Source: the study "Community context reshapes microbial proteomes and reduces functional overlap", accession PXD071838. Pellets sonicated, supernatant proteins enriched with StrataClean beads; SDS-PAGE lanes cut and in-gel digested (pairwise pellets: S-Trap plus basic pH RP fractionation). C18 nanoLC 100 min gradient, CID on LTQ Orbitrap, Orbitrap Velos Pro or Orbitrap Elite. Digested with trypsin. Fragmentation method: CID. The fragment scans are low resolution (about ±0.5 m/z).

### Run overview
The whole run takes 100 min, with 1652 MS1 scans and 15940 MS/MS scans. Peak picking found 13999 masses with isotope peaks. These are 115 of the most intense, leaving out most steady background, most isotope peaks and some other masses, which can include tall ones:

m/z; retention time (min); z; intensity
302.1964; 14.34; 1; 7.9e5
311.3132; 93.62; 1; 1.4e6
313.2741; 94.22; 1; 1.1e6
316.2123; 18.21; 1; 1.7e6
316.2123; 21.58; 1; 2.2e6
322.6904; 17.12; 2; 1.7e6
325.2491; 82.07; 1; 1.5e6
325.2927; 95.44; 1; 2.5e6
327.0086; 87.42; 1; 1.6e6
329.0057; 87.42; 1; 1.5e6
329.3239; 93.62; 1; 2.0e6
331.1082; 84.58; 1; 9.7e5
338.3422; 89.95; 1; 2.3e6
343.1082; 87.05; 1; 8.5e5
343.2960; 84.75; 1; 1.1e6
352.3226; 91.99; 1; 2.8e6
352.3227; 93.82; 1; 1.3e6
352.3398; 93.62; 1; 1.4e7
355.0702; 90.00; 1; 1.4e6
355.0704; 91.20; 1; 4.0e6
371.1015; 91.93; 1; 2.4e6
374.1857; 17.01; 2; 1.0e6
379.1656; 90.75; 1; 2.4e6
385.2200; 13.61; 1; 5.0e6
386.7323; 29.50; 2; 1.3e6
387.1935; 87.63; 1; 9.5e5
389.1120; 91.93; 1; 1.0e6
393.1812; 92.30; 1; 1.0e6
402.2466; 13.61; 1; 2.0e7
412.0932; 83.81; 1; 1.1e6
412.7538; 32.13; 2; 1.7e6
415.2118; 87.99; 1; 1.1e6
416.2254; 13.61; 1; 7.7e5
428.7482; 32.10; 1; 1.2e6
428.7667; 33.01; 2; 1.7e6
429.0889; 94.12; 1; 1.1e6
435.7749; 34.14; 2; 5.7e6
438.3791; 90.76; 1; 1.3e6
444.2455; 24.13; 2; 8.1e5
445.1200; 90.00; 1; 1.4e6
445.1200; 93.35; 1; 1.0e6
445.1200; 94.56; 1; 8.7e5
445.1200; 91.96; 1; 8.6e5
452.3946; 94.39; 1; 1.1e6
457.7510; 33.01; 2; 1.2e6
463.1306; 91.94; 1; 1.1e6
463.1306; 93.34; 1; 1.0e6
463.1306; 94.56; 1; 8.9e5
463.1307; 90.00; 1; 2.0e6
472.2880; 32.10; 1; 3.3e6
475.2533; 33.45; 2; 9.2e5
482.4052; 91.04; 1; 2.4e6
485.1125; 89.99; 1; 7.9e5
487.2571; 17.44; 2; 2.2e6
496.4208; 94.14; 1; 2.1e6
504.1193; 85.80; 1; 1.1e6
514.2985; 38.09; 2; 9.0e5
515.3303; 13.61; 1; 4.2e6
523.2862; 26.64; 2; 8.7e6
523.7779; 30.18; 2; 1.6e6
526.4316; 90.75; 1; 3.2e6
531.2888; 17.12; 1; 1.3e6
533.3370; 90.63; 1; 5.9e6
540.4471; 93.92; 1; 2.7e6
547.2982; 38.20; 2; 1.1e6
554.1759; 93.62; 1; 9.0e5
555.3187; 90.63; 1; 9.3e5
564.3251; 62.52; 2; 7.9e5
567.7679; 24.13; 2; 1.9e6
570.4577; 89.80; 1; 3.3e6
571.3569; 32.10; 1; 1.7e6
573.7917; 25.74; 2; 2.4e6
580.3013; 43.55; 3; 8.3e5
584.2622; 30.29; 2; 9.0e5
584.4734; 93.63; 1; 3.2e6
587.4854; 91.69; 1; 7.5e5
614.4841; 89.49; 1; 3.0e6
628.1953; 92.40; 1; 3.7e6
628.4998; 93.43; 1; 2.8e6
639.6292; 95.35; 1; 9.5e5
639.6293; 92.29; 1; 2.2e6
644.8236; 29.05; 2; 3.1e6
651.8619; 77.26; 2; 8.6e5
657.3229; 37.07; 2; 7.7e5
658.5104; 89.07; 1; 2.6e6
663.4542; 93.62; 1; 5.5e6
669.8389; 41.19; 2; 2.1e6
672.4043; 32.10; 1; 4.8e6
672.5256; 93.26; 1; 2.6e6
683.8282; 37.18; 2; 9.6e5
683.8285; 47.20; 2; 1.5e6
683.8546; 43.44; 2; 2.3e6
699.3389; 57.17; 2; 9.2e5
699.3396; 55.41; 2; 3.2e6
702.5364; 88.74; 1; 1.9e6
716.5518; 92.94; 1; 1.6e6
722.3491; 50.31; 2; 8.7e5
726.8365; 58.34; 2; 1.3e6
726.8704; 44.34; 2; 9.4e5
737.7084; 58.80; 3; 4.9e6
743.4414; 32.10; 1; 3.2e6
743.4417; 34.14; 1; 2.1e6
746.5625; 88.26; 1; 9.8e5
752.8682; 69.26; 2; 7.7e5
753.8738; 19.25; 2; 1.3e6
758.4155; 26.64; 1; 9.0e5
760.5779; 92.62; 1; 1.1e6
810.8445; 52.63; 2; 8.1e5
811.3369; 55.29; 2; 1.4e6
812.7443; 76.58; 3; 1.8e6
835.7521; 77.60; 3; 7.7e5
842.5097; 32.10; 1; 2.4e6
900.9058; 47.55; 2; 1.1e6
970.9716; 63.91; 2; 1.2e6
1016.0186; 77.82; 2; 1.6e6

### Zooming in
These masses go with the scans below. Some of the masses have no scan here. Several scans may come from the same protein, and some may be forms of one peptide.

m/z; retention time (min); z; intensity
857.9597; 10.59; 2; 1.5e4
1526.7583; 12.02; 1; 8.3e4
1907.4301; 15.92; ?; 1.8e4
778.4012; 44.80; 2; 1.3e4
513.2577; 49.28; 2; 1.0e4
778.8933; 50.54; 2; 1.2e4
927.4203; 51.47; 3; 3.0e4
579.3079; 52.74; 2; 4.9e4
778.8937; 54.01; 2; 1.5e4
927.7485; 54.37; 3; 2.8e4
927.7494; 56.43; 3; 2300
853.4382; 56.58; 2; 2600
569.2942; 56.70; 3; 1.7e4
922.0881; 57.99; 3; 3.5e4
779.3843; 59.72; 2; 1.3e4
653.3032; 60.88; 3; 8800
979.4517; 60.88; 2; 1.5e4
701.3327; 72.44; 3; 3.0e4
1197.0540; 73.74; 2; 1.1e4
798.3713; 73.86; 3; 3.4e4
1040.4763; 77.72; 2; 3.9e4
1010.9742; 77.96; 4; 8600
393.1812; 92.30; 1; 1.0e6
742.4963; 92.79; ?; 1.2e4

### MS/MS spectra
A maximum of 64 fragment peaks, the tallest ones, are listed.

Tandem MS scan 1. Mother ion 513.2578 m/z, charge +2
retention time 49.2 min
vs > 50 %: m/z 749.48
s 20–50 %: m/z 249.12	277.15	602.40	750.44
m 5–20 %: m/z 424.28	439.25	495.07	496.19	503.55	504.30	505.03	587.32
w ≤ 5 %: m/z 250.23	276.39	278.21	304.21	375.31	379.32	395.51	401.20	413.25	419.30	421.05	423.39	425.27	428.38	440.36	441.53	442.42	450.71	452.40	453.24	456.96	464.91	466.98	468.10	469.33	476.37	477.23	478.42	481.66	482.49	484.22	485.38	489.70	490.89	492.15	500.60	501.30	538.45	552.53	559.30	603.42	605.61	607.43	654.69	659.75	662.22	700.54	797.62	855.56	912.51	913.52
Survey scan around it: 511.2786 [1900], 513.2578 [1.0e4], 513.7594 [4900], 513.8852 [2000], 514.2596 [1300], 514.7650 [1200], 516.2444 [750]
Candidate sequences:
1. LYFYYTR 0.98
Peak assignments:
  249.12 a2
  276.39 y2
  277.15 b2
  375.31 y5^2+
  424.28 b3
  425.27 b3 iso1
  439.25 y3
  440.36 y3 iso1
  456.96 y6^2+
  504.30 prec-H2O^2+
  559.30 a4
  587.32 b4
  602.40 y4
  603.42 y4 iso1
  749.48 y5
  912.51 y6
  913.52 y6 iso1

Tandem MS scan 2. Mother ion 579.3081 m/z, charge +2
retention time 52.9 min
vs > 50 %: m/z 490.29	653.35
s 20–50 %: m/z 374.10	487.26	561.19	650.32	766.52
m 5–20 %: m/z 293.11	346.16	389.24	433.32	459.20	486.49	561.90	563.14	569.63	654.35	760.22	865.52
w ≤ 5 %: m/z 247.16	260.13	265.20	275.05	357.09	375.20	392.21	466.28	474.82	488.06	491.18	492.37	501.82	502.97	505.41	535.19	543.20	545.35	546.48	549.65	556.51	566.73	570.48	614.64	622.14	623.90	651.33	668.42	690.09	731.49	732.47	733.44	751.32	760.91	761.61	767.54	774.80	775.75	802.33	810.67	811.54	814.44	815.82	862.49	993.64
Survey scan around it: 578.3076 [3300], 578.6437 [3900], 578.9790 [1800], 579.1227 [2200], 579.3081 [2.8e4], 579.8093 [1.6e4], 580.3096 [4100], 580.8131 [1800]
Candidate sequences:
1. EYVLYTELK 0.99
Peak assignments:
  260.13 y2
  265.20 a2
  275.05 b2-H2O
  293.11 b2
  374.10 b3-H2O
  375.20 b3-H2O iso1
  389.24 y3
  392.21 b3
  433.32 y7^2+
  487.26 b4-H2O
  490.29 y4
  491.18 y4 iso1
  505.41 b4
  650.32 b5-H2O
  651.33 b5-H2O iso1
  653.35 y5
  654.35 y5 iso1
  668.42 b5
  751.32 b6-H2O
  766.52 y6
  767.54 y6 iso1
  865.52 y7

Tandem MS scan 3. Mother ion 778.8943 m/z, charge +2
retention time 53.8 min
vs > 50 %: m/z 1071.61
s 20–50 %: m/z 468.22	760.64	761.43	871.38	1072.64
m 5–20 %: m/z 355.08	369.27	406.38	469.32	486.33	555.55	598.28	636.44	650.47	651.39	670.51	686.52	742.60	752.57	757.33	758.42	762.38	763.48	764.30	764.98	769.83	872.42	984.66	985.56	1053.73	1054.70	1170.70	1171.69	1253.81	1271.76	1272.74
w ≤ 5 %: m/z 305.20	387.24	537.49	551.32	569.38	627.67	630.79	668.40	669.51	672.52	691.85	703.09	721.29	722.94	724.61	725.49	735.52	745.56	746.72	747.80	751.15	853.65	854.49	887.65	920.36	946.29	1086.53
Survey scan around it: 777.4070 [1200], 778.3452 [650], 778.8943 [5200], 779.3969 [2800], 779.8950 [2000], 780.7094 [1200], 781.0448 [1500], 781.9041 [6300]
Candidate sequences:
1. N(deam)GITVSLNSTYTGTK 0.98
Peak assignments:
  305.20 y3
  369.27 b4-H2O
  387.24 b4
  406.38 y4
  468.22 b5-H2O
  486.33 b5
  551.32 y5-H2O
  569.38 y5
  636.44 y12^2+
  668.40 b7-H2O
  670.51 y6
  686.52 b7
  757.33 y7
  758.42 y7 iso1
  853.65 y8-H2O
  871.38 y8
  872.42 y8 iso1
  887.65 b9
  984.66 y9
  985.56 y9 iso1
  1053.73 y10-H2O
  1054.70 y10-NH3
  1071.61 y10
  1072.64 y10 iso1
  1170.70 y11
  1171.69 y11 iso1
  1253.81 y12-H2O
  1271.76 y12
  1272.74 y12 iso1

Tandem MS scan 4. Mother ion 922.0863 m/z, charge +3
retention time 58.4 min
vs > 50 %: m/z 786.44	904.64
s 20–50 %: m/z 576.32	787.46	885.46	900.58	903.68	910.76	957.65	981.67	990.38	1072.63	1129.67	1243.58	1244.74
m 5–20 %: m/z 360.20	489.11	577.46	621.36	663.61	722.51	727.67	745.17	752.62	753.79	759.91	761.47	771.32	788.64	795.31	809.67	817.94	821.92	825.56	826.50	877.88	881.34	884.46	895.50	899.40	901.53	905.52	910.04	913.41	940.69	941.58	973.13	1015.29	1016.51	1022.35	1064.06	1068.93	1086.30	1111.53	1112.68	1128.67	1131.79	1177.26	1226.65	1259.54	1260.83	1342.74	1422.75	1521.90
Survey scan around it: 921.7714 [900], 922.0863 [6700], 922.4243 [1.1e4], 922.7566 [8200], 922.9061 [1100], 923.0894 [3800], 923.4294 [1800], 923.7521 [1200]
Candidate sequences:
1. DKYTITYMDGAYVDGNGNPISEANR 0.99
Peak assignments:
  360.20 y3
  576.32 y5
  577.46 y5 iso1
  621.36 b5
  722.51 b6
  761.47 b13^2+
  786.44 y7
  787.46 y7 iso1
  885.46 b7
  895.50 b16-H2O^2+
  900.58 y8
  901.53 y8 iso1
  904.64 b16^2+
  940.69 y18^2+
  957.65 y9
  1016.51 b8
  1072.63 y20^2+
  1111.53 y11-NH3
  1112.68 y11-NH3 iso1
  1128.67 y11
  1243.58 y12
  1244.74 y12 iso1
  1259.54 b11
  1342.74 y13
  1422.75 b12
  1521.90 b13

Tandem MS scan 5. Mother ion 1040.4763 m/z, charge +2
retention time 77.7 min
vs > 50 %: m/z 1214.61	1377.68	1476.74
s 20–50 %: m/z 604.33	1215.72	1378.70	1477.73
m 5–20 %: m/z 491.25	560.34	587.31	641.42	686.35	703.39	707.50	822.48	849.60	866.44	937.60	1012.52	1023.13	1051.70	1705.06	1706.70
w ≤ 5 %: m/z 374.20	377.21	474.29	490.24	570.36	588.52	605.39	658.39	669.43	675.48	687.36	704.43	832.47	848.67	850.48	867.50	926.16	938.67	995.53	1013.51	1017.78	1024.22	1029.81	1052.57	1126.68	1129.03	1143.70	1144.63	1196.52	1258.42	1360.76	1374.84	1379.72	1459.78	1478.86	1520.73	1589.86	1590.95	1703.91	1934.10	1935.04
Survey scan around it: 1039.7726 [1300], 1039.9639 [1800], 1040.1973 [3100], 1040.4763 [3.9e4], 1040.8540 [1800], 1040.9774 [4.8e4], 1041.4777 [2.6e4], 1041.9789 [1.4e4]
Candidate sequences:
1. NDFNIVYYNDDFWNLK 0.99
Peak assignments:
  374.20 y3
  377.21 b3
  474.29 b4-NH3
  491.25 b4
  560.34 y4
  587.31 b5-NH3
  604.33 b5
  605.39 b5 iso1
  675.48 a6
  686.35 b6-NH3
  687.36 b6-NH3 iso1
  703.39 b6
  704.43 b6 iso1
  707.50 y5
  822.48 y6
  849.60 b7-NH3
  850.48 b7-NH3 iso1
  866.44 b7
  867.50 b7 iso1
  926.16 y14^2+
  937.60 y7
  938.67 y7 iso1
  1012.52 b8-NH3
  1013.51 b8-NH3 iso1
  1051.70 y8
  1052.57 y8 iso1
  1126.68 b9-NH3
  1143.70 b9
  1144.63 b9 iso1
  1196.52 y9-H2O
  1214.61 y9
  1215.72 y9 iso1
  1377.68 y10
  1378.70 y10 iso1
  1459.78 y11-NH3
  1476.74 y11
  1477.73 y11 iso1
  1520.73 b12
  1589.86 y12
  1590.95 y12 iso1
  1703.91 y13
  1705.06 y13 iso1
  1706.70 b13

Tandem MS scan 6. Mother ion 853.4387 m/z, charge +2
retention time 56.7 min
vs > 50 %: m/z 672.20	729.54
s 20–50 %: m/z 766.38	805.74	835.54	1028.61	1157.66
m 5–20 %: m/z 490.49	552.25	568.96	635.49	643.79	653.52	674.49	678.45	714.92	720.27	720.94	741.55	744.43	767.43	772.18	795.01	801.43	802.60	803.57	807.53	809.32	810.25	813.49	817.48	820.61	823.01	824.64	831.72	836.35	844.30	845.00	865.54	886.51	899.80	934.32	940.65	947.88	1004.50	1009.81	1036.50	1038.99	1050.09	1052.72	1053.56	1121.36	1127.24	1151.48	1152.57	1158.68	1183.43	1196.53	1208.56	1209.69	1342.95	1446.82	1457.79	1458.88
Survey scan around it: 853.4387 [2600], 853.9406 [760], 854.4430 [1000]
Compared with scan 2, the neutral mass is about 548.26 Da heavier. Recurring here: scan 2's y4, y5, y6 and y7. Moved by the same mass: that scan's b3 to 940.65 (b8 here).
Candidate sequences:
1. TFN(deam)GKEYVLYTELK 0.95
Peak assignments:
  490.49 y4
  635.49 y5-H2O
  653.52 y5
  672.20 y11^2+
  678.45 b6
  729.54 y12^2+
  766.38 y6
  767.43 y6 iso1
  844.30 prec-H2O^2+
  865.54 y7
  940.65 b8
  1028.61 y8
  1036.50 b9-NH3
  1157.66 y9
  1158.68 y9 iso1
  1342.95 y11
  1446.82 b12
  1457.79 y12

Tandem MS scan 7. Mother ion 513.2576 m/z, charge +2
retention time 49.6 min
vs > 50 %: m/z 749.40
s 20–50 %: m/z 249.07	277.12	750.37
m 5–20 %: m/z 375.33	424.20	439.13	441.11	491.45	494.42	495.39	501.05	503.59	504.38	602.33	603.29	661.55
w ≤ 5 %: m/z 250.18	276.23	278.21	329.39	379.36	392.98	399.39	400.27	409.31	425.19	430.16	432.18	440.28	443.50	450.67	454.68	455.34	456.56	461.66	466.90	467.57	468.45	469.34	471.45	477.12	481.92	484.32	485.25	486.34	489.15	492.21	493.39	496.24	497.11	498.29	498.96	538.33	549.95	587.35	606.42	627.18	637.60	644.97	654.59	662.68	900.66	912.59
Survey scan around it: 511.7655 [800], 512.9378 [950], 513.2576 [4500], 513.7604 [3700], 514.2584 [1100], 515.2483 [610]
Same precursor as scan 1 and at about the same time. Recurring here: scan 1's b2, b3, b4, y2, y3, y4, y5 and y6.
Candidate sequences:
1. LYFYYTR 0.99
Peak assignments:
  249.07 a2
  276.23 y2
  277.12 b2
  424.20 b3
  439.13 y3
  440.28 y3 iso1
  504.38 prec-H2O^2+
  587.35 b4
  602.33 y4
  603.29 y4 iso1
  749.40 y5
  750.37 b5
  912.59 y6

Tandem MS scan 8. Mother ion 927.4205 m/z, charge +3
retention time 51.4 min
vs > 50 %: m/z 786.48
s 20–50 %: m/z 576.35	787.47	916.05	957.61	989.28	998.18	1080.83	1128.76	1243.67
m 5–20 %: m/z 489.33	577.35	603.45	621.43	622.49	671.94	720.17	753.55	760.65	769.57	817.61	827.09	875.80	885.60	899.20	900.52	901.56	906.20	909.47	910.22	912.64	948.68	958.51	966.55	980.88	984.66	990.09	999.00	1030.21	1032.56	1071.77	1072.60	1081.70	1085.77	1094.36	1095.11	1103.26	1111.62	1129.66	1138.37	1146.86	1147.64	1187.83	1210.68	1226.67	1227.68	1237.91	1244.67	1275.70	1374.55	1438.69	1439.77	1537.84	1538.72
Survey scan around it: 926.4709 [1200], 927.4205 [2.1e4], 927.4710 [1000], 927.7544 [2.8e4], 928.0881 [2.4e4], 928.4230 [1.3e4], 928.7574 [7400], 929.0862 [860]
Against scan 4, the neutral mass is about 16.00 Da heavier. The peaks in common include scan 4's b5, b7, y5, y7, y8, y9, y11 and y12. Shifted by that mass, divided by the ion's charge: scan 4's b8 to 1032.56, b11 to 1275.70, b12 to 1438.69, b13 to 1537.84, b16^2+ to 912.64.
Candidate sequences:
1. DKYTITYM(ox)DGAYVDGNGNPISEANR 0.99
Peak assignments:
  489.33 y4
  576.35 y5
  577.35 y5 iso1
  603.45 b5-H2O
  621.43 b5
  671.94 y13^2+
  720.17 b12^2+
  753.55 y14^2+
  760.65 b13-H2O^2+
  769.57 b13^2+ or y7-NH3
  786.48 y7
  787.47 y7 iso1
  817.61 y16^2+
  827.09 b14^2+
  885.60 b7
  900.52 y8
  901.56 y8 iso1
  912.64 b16^2+
  948.68 y18^2+
  957.61 y9
  958.51 y9 iso1
  989.28 b18-H2O^2+
  998.18 b18^2+
  1030.21 y19^2+
  1032.56 b8
  1071.77 y10 or y20-H2O^2+
  1080.83 y20^2+
  1103.26 b20^2+
  1111.62 y11-NH3
  1128.76 y11
  1146.86 b21^2+
  1147.64 b9
  1187.83 y22^2+
  1226.67 y12-NH3
  1227.68 y12-NH3 iso1
  1237.91 b23-H2O^2+
  1243.67 y12
  1244.67 y12 iso1
  1275.70 b11
  1438.69 b12
  1439.77 b12 iso1
  1537.84 b13
  1538.72 b13 iso1

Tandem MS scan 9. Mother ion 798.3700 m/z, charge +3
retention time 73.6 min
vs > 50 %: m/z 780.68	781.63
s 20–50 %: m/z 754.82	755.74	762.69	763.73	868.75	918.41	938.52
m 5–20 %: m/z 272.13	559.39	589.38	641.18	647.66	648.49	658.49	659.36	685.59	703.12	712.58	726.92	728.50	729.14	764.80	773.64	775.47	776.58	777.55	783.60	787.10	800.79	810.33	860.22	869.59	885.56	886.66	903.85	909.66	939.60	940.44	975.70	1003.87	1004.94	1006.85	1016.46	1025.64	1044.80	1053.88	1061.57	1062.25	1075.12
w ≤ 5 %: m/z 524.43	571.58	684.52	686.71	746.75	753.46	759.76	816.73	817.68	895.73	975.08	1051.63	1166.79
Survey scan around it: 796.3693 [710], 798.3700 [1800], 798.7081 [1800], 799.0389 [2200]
Candidate sequences:
1. DNDTIVNLSAGQNIYWDSDPR 0.90
Peak assignments:
  272.13 y2
  559.39 b5
  589.38 y5
  647.66 y10^2+
  658.49 b6
  728.50 b14^2+
  754.82 y13^2+
  775.47 y6
  776.58 y6 iso1
  810.33 b15^2+
  868.75 y15^2+
  885.56 b8
  886.66 b8 iso1
  918.41 y16^2+
  938.52 y7
  939.60 y7 iso1
  1051.63 y8
  1061.57 b19^2+

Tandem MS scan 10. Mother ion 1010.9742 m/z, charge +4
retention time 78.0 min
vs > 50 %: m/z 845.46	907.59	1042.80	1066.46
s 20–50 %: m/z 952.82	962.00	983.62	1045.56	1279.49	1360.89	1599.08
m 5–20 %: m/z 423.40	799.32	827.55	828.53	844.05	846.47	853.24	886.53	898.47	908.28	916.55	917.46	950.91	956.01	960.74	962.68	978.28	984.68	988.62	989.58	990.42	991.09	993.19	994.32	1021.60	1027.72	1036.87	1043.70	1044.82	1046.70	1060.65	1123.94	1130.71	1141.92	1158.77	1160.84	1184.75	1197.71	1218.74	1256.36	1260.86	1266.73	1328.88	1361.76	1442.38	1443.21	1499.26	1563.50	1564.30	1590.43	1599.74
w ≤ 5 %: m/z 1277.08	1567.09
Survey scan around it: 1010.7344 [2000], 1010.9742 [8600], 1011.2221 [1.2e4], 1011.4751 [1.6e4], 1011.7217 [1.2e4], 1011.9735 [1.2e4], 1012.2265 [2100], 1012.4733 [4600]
Candidate sequences:
1. M(ox)PAEDIIFTLTHTDNPDRYFYYYIEAPEGATNTR 0.90
Peak assignments:
  423.40 y8^2+
  827.55 y8-H2O
  845.46 y8
  846.47 y8 iso1
  853.24 b21^3+
  916.55 y9
  917.46 y9 iso1
  962.00 b23^3+
  1042.80 b18^2+ or b25^3+
  1045.56 y10
  1046.70 y10 iso1
  1066.46 b26^3+
  1141.92 b28^3+
  1158.77 y11
  1197.71 b20^2+
  1256.36 b32^3+
  1279.49 b21^2+
  1328.88 y22^2+
  1360.89 b22^2+
  1442.38 b23^2+
  1563.50 b25^2+
  1599.08 b26^2+

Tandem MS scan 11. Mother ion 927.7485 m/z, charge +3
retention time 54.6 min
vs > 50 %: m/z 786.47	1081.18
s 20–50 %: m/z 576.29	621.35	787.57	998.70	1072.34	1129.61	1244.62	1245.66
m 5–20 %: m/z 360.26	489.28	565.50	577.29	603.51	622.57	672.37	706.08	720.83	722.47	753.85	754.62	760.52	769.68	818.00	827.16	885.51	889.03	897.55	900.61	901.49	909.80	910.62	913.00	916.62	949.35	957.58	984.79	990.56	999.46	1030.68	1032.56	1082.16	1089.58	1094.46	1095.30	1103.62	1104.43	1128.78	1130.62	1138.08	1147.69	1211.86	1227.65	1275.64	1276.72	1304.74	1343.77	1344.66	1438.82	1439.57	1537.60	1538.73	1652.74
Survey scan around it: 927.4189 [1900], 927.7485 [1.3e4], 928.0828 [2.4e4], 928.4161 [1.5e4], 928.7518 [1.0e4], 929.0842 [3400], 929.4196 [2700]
Compared with scan 8, this peptide measures about 0.98 Da heavier. Recurring here: scan 8's y4, y5, y7, y8, y9, y14^2+, y19^2+ and y20^2+.
Candidate sequences:
1. DKYTITYM(ox)DGAYVDGN(deam)GNPISEANR 0.98
Peak assignments:
  360.26 y3
  489.28 y4
  565.50 y11^2+ or b9-H2O^2+
  576.29 y5
  577.29 y5 iso1
  621.35 b5
  672.37 y13^2+ or y6-NH3
  722.47 b6
  753.85 y14^2+
  760.52 b13-H2O^2+
  769.68 b13^2+
  786.47 y7
  787.57 y7 iso1
  818.00 y16^2+ or b14-H2O^2+
  827.16 b14^2+
  885.51 b7
  900.61 y8
  913.00 b16^2+
  949.35 y18^2+
  957.58 y9
  998.70 b18^2+
  1030.68 y19^2+
  1032.56 b8
  1081.18 y20^2+
  1103.62 b20^2+
  1128.78 y21-H2O^2+
  1129.61 y11
  1130.62 y11 iso1
  1211.86 b22^2+
  1227.65 y12-NH3
  1244.62 y12
  1245.66 y12 iso1
  1275.64 b11
  1276.72 b11 iso1
  1343.77 y13
  1344.66 y13 iso1
  1438.82 b12
  1652.74 b14

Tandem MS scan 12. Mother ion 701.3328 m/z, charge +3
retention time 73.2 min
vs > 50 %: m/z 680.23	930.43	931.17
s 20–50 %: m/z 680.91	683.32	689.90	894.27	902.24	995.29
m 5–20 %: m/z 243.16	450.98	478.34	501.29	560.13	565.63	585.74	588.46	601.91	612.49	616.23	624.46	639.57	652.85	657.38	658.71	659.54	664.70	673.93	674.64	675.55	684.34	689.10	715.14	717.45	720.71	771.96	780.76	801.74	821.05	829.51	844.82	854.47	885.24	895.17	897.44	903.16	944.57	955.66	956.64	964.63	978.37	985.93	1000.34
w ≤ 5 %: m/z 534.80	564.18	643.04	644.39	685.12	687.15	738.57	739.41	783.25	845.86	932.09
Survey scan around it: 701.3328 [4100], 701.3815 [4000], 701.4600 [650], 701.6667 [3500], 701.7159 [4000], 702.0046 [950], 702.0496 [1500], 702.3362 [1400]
Candidate sequences:
1. M(ox)PAEDIIFTLTHTDNPDR 0.99
Peak assignments:
  501.29 y4
  534.80 y9^2+
  560.13 b5
  658.71 y11^2+
  717.45 y6
  771.96 y13^2+
  801.74 b14^2+
  829.51 y14^2+
  854.47 y7
  885.24 y15-H2O^2+
  894.27 y15^2+
  955.66 y8 or b17-H2O^2+
  964.63 b17^2+
  978.37 y17^2+

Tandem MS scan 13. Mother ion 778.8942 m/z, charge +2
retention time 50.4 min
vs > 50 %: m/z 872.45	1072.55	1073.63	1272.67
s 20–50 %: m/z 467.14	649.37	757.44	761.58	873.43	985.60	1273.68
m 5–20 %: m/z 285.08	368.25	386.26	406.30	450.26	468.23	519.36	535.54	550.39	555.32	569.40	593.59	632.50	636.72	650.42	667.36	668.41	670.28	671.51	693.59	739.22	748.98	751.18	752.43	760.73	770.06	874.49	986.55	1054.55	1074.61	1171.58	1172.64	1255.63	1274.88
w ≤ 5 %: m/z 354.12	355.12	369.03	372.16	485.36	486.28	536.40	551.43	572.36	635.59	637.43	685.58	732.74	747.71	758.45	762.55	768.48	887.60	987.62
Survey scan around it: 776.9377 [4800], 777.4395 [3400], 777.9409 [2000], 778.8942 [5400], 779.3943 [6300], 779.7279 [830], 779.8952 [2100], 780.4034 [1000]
The same precursor as scan 3, but 3 min earlier. A modification may sit on another residue here, which would move the fragments between the two sites. Shared peaks include that scan's b9, y4, y5, y6 and y7.
Candidate sequences:
1. NGITVSLN(deam)STYTGTK 0.99
Peak assignments:
  285.08 b3
  368.25 b4-H2O
  386.26 b4
  406.30 y4
  467.14 b5-H2O
  485.36 b5
  555.32 b6-NH3
  569.40 y5
  572.36 b6
  667.36 b7-H2O
  670.28 y6
  693.59 y13^2+
  757.44 y7
  758.45 y7 iso1
  770.06 prec-H2O^2+
  872.45 y8
  873.43 y8 iso1
  887.60 b9
  985.60 y9
  986.55 y9 iso1
  1054.55 y10-H2O
  1072.55 y10
  1073.63 y10 iso1
  1171.58 y11
  1172.64 y11 iso1
  1255.63 y12-NH3
  1272.67 y12
  1273.68 y12 iso1

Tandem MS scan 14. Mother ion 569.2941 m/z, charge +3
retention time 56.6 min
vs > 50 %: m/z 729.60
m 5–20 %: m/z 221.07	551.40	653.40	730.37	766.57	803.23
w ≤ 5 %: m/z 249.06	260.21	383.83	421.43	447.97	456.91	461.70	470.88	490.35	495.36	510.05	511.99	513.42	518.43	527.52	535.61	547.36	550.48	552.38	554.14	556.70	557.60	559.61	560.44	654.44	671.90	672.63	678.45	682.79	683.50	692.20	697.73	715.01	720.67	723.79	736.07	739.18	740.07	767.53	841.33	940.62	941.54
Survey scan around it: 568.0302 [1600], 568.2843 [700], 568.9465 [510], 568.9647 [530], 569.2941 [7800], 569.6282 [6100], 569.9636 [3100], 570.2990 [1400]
Same neutral mass as scan 6, at another charge and at about the same time. Recurring here: that scan's b8, y4, y5, y6 and y12^2+.
Candidate sequences:
1. TFN(deam)GKEYVLYTELK 0.95
Peak assignments:
  221.07 a2
  249.06 b2
  383.83 y6^2+
  470.88 b8^2+
  490.35 y4
  527.52 b9^2+
  653.40 y5
  654.44 y5 iso1
  729.60 y12^2+
  766.57 y6
  767.53 y6 iso1
  803.23 y13^2+
  940.62 b8
  941.54 b8 iso1

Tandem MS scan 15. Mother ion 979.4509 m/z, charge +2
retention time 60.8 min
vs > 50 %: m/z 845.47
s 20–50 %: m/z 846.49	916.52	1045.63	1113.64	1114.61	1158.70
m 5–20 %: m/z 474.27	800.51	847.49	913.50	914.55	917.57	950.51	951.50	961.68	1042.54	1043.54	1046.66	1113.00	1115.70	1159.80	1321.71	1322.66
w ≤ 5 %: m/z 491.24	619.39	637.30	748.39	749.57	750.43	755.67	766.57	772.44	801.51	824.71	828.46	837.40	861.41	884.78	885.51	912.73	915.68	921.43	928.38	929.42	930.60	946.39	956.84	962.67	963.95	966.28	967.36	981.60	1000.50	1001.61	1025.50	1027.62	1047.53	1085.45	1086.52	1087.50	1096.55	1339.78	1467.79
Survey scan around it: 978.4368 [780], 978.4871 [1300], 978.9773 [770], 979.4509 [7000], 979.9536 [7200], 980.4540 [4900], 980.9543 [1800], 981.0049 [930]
Relative to scan 10, this peptide measures about 2082.98 Da lighter. Shared peaks include that scan's y8, y9, y10 and y11.
Candidate sequences:
1. YFYYYIEAPEGATNTR 0.99
Peak assignments:
  474.27 b3
  491.24 y4
  637.30 b4
  748.39 y7
  772.44 a5
  800.51 b5
  801.51 b5 iso1
  828.46 y8-NH3
  845.47 y8
  846.49 y8 iso1
  885.51 a6
  913.50 b6
  914.55 b6 iso1
  916.52 y9
  917.57 y9 iso1
  1027.62 y10-H2O
  1042.54 b7
  1043.54 b7 iso1
  1045.63 y10
  1046.66 y10 iso1
  1113.64 b8
  1114.61 b8 iso1
  1158.70 y11
  1159.80 y11 iso1
  1321.71 y12
  1322.66 y12 iso1
  1339.78 b10

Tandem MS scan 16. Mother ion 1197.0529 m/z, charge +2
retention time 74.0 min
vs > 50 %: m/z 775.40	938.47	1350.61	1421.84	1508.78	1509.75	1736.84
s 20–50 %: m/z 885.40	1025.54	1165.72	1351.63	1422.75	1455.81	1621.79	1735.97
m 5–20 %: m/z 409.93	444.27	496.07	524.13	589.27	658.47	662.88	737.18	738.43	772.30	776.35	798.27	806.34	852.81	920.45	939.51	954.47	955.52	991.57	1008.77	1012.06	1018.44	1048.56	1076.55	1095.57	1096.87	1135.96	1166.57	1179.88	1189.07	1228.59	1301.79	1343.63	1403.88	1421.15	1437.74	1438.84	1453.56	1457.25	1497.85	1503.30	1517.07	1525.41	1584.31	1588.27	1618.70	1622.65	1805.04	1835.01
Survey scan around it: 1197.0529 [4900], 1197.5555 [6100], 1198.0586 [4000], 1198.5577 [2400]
The same neutral mass as scan 9, at another charge and at about the same time. Shared peaks include scan 9's b6, b8, y5, y6 and y7.
Candidate sequences:
1. DNDTIVNLSAGQNIYWDSDPR 0.99
Peak assignments:
  589.27 y5
  658.47 b6
  772.30 b7
  775.40 y6
  776.35 y6 iso1
  885.40 b8
  920.45 y7-H2O
  938.47 y7
  939.51 y7 iso1
  954.47 b9-H2O
  955.52 b9-NH3
  1165.72 y9
  1166.57 y9 iso1
  1228.59 b12
  1350.61 y11
  1351.63 y11 iso1
  1403.88 y12-H2O
  1421.84 y12
  1422.75 y12 iso1
  1437.74 b14-H2O
  1438.84 b14-NH3
  1455.81 b14
  1508.78 y13
  1509.75 y13 iso1
  1618.70 b15
  1621.79 y14
  1622.65 y14 iso1
  1735.97 y15
  1805.04 b16
  1835.01 y16

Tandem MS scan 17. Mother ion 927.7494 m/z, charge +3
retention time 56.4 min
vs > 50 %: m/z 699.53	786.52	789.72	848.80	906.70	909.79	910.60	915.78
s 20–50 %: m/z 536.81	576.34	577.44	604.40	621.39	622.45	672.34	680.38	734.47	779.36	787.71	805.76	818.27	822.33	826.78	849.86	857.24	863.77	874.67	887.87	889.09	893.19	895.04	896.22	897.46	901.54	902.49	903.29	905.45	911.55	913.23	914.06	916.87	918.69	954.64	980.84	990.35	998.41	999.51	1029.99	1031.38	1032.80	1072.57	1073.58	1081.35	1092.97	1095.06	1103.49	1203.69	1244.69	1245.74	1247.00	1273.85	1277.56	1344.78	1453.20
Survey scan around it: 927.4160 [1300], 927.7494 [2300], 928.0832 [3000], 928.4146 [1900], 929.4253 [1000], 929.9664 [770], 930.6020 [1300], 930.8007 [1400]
The same precursor as scan 11, but 2 min later. Recurring here: that scan's b14^2+, b16^2+, b18^2+, b20^2+, y5, y7, y12 and y20^2+.
Candidate sequences:
1. DKYTITYM(ox)DGAYVDGN(deam)GNPISEANR 0.70
2. DKYTITYM(ox)DGAYVDGNGN(deam)PISEANR 0.25
Peak assignments (top candidate):
  536.81 y10^2+
  576.34 y5
  604.40 b5-NH3
  621.39 b5
  672.34 y13^2+ or y6-NH3
  786.52 y7
  787.71 y7 iso1
  789.72 y15^2+
  818.27 y16^2+ or b14-H2O^2+
  826.78 b14^2+
  913.23 b16^2+
  998.41 b18^2+
  1072.57 y10
  1081.35 y20^2+
  1103.49 b20^2+
  1244.69 y12
  1245.74 y12 iso1
  1247.00 b23^2+

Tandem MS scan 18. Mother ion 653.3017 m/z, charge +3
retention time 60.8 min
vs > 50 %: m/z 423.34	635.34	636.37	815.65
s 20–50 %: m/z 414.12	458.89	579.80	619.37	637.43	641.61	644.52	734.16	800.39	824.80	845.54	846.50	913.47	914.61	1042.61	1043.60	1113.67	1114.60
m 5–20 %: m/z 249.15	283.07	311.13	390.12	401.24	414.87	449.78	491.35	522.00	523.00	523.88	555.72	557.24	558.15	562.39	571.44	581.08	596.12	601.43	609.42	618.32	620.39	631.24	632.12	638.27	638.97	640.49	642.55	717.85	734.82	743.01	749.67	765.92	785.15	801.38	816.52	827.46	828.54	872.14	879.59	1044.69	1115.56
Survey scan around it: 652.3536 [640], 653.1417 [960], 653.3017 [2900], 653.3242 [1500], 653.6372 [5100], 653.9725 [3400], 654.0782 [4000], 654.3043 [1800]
The same neutral mass as scan 15, at another charge and at about the same time. The peaks in common include scan 15's b5, b6, b7, b8, y4 and y8.
Candidate sequences:
1. YFYYYIEAPEGATNTR 0.99
Peak assignments:
  311.13 b2
  423.34 y8^2+
  458.89 y9^2+
  491.35 y4
  562.39 y5
  579.80 y11^2+
  601.43 y6-H2O
  619.37 y6
  620.39 y6 iso1
  743.01 y13^2+
  785.15 b13^2+
  800.39 b5
  801.38 b5 iso1
  824.80 y14^2+
  845.54 y8
  846.50 y8 iso1
  913.47 b6
  1042.61 b7
  1113.67 b8
  1114.60 b8 iso1

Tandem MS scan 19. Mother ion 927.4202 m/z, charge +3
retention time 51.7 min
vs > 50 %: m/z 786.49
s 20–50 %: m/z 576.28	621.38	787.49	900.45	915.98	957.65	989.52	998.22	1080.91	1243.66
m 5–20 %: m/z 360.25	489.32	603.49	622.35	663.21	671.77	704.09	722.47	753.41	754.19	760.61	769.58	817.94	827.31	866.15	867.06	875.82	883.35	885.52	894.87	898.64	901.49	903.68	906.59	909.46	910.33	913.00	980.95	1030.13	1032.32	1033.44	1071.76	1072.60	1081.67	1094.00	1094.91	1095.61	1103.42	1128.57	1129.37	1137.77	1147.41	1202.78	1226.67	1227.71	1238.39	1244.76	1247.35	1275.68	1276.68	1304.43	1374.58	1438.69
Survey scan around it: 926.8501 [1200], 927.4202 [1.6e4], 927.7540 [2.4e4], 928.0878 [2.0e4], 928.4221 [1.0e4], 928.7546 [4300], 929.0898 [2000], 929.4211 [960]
The same precursor as scan 8 and at about the same time. Shared peaks include that scan's y8, y9, y11, y12, y13^2+, y14^2+, y19^2+ and y20^2+.
Candidate sequences:
1. DKYTITYM(ox)DGAYVDGNGNPISEANR 0.99
Peak assignments:
  360.25 y3
  489.32 y4
  576.28 y5
  621.38 b5
  671.77 y13^2+
  722.47 b6
  753.41 y14^2+
  760.61 b13-H2O^2+
  769.58 b13^2+
  786.49 y7
  787.49 y7 iso1
  827.31 b14^2+
  885.52 b7
  900.45 y8
  901.49 y8 iso1
  903.68 b16-H2O^2+
  957.65 y9
  998.22 b18^2+
  1030.13 y19^2+
  1071.76 y10 or y20-H2O^2+
  1080.91 y20^2+
  1103.42 b20^2+
  1128.57 y11
  1147.41 b9
  1243.66 y12
  1244.76 y12 iso1
  1275.68 b11
  1276.68 b11 iso1
  1438.69 b12

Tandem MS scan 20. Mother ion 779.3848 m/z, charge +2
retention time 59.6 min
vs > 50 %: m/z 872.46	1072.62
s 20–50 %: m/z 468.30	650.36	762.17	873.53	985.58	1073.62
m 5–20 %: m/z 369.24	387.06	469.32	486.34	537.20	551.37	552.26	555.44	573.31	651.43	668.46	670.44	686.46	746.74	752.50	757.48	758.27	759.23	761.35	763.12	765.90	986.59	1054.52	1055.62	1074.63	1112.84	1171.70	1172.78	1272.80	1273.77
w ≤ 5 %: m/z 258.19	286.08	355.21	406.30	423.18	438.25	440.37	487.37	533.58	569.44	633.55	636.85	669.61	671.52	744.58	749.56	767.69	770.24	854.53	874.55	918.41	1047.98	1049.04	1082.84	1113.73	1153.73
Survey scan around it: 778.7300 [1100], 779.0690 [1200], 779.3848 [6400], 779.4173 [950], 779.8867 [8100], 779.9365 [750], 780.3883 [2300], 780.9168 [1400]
Compared with scan 3, this peptide measures about 0.98 Da heavier. The peaks in common include that scan's b5, b7, y4, y5, y6 and y7.
Candidate sequences:
1. N(deam)GITVSLN(deam)STYTGTK 0.95
Peak assignments:
  258.19 a3
  286.08 b3
  369.24 b4-H2O
  406.30 y4
  468.30 b5-H2O
  486.34 b5
  487.37 b5 iso1
  551.37 y5-H2O
  555.44 b6-H2O
  569.44 y5
  573.31 b6
  668.46 b7-H2O
  669.61 b7-H2O iso1
  670.44 y6
  671.52 y6 iso1
  686.46 b7
  757.48 y7
  854.53 y8-H2O
  872.46 y8
  873.53 y8 iso1
  985.58 y9
  986.59 y9 iso1
  1054.52 y10-H2O
  1072.62 y10
  1073.62 y10 iso1
  1153.73 y11-H2O
  1171.70 y11
  1172.78 y11 iso1
  1272.80 y12
  1273.77 y12 iso1

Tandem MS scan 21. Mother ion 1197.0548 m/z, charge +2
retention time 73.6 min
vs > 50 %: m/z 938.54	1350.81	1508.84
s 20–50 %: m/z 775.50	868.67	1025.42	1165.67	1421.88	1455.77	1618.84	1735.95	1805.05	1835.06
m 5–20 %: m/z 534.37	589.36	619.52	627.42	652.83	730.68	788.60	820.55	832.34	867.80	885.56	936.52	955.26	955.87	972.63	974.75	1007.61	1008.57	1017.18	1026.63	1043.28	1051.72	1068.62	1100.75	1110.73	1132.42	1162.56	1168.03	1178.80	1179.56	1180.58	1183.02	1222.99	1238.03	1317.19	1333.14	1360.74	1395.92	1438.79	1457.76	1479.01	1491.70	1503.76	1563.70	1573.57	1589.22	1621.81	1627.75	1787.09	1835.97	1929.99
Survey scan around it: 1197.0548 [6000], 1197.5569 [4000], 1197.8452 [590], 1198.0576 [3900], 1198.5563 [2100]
Same precursor as scan 16 and at about the same time. The peaks in common include scan 16's y7, y9, y11, y12, y13, y14, y15 and y16.
Candidate sequences:
1. DNDTIVNLSAGQNIYWDSDPR 0.99
Peak assignments:
  589.36 y5
  775.50 y6
  868.67 b8-NH3 or y15^2+
  885.56 b8
  938.54 y7
  972.63 b9
  974.75 y17^2+
  1051.72 y8
  1100.75 b11
  1165.67 y9
  1350.81 y11
  1421.88 y12
  1438.79 b14-NH3
  1455.77 b14
  1491.70 y13-NH3
  1508.84 y13
  1618.84 b15
  1621.81 y14
  1735.95 y15
  1787.09 b16-H2O
  1805.05 b16
  1835.06 y16
  1835.97 y16 iso1
  1929.99 y17-H2O

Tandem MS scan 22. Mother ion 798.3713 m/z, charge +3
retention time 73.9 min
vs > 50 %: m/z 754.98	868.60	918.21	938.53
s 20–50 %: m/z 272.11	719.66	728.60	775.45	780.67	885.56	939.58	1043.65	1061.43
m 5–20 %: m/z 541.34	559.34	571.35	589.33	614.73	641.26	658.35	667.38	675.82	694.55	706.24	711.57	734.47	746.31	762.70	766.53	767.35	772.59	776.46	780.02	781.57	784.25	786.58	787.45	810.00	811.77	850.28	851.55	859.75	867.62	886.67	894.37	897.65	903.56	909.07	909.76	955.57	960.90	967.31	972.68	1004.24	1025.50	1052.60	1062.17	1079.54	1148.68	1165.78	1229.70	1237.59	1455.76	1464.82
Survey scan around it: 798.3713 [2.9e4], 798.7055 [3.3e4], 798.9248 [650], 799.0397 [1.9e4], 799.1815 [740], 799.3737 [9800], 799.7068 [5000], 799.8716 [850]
The same neutral mass as scan 16, in a different charge state and at about the same time. The peaks in common include that scan's b6, b7, b8, b14, y5, y6, y7 and y9.
Candidate sequences:
1. DNDTIVNLSAGQNIYWDSDPR 0.99
Peak assignments:
  541.34 b5-H2O
  559.34 b5
  571.35 y5-H2O
  589.33 y5
  658.35 b6
  675.82 y11^2+
  711.57 y12^2+
  719.66 b14-H2O^2+
  728.60 b14^2+
  754.98 y13^2+
  772.59 b7
  775.45 y6
  776.46 y6 iso1
  810.00 b15^2+
  811.77 y14^2+
  859.75 y15-H2O^2+
  867.62 b8-H2O
  868.60 y15^2+
  885.56 b8
  886.67 b8 iso1
  909.07 y16-H2O^2+
  918.21 y16^2+
  938.53 y7
  939.58 y7 iso1
  955.57 b9-NH3
  972.68 b9
  1004.24 b18^2+
  1025.50 y18^2+ or b10-H2O
  1043.65 b10
  1052.60 b19-H2O^2+
  1061.43 b19^2+
  1148.68 y9-NH3
  1165.78 y9
  1455.76 b14

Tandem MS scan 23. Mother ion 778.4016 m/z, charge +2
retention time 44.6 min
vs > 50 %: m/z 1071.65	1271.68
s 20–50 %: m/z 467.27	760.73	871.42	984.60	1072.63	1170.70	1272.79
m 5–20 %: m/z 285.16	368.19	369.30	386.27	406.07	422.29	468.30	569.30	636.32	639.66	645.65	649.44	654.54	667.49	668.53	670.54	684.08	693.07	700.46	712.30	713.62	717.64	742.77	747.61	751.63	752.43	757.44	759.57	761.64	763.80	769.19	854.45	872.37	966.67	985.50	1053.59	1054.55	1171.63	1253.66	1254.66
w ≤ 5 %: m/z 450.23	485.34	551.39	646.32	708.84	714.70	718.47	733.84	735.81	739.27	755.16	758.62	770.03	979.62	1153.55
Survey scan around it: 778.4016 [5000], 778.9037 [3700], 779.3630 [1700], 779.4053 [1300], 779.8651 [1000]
Compared with scan 13, this peptide measures about 0.99 Da lighter. Shared peaks include scan 13's b3, b4, b5, y5, y6 and y7.
Candidate sequences:
1. NGITVSLNSTYTGTK 0.99
Peak assignments:
  285.16 b3
  368.19 b4-H2O
  386.27 b4
  467.27 b5-H2O
  485.34 b5
  551.39 y5-H2O
  569.30 y5
  667.49 b7-H2O
  668.53 b7-NH3
  670.54 y6
  693.07 y13^2+
  757.44 y7
  758.62 y7 iso1
  769.19 prec-H2O^2+
  854.45 y8-NH3
  871.42 y8
  872.37 y8 iso1
  966.67 y9-H2O
  984.60 y9
  985.50 y9 iso1
  1053.59 y10-H2O
  1071.65 y10
  1072.63 y10 iso1
  1153.55 y11-NH3
  1170.70 y11
  1171.63 y11 iso1
  1253.66 y12-H2O
  1254.66 y12-NH3
  1271.68 y12
  1272.79 y12 iso1

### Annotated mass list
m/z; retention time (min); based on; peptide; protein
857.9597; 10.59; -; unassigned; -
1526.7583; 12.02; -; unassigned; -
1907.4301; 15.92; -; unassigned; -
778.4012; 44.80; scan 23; NGITVSLNSTYTGTK; Listeria/Bacterioides repeat-containing protein (A0A1M6DFM6)
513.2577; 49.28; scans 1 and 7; LYFYYTR; Listeria/Bacterioides repeat-containing protein (A0A1M6DFM6)
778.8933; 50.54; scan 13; NGITVSLN(deam)STYTGTK; Listeria/Bacterioides repeat-containing protein (A0A1M6DFM6)
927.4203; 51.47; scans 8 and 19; DKYTITYM(ox)DGAYVDGNGNPISEANR; Listeria/Bacterioides repeat-containing protein (A0A1M6DFM6)
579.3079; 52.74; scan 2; EYVLYTELK; Listeria/Bacterioides repeat-containing protein (A0A1M6DFM6)
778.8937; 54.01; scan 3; N(deam)GITVSLNSTYTGTK; Listeria/Bacterioides repeat-containing protein (A0A1M6DFM6)
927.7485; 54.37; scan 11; DKYTITYM(ox)DGAYVDGN(deam)GNPISEANR; Listeria/Bacterioides repeat-containing protein (A0A1M6DFM6)
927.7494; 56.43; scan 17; DKYTITYM(ox)DGAYVDGN(deam)GNPISEANR (site uncertain); Listeria/Bacterioides repeat-containing protein (A0A1M6DFM6)
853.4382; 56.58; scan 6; TFN(deam)GKEYVLYTELK; Listeria/Bacterioides repeat-containing protein (A0A1M6DFM6)
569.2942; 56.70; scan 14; TFN(deam)GKEYVLYTELK; Listeria/Bacterioides repeat-containing protein (A0A1M6DFM6)
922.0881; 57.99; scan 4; DKYTITYMDGAYVDGNGNPISEANR; Listeria/Bacterioides repeat-containing protein (A0A1M6DFM6)
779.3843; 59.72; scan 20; N(deam)GITVSLN(deam)STYTGTK; Listeria/Bacterioides repeat-containing protein (A0A1M6DFM6)
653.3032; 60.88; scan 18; YFYYYIEAPEGATNTR; Listeria/Bacterioides repeat-containing protein (A0A1M6DFM6)
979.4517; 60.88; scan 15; YFYYYIEAPEGATNTR; Listeria/Bacterioides repeat-containing protein (A0A1M6DFM6)
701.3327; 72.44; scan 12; M(ox)PAEDIIFTLTHTDNPDR; Listeria/Bacterioides repeat-containing protein (A0A1M6DFM6)
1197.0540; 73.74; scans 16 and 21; DNDTIVNLSAGQNIYWDSDPR; Listeria/Bacterioides repeat-containing protein (A0A1M6DFM6)
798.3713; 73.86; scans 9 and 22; DNDTIVNLSAGQNIYWDSDPR; Listeria/Bacterioides repeat-containing protein (A0A1M6DFM6)
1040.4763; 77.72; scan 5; NDFNIVYYNDDFWNLK; Listeria/Bacterioides repeat-containing protein (A0A1M6DFM6)
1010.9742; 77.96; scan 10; M(ox)PAEDIIFTLTHTDNPDRYFYYYIEAPEGATNTR; Listeria/Bacterioides repeat-containing protein (A0A1M6DFM6)
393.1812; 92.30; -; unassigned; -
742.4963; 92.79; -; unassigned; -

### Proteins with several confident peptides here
- Scans 1, 2, 3, 4, 5, 6, 7, 8, 9, 10, 11, 12, 13, 14, 15, 16, 17, 18, 19, 20, 21, 22 and 23: 10 peptides of Listeria/Bacterioides repeat-containing protein (SAMN02745229_03511, A0A1M6DFM6, Butyrivibrio fibrisolvens). These scans cover residues 979-1042, 1052-1087 and 1090-1121 of its 1639 residues.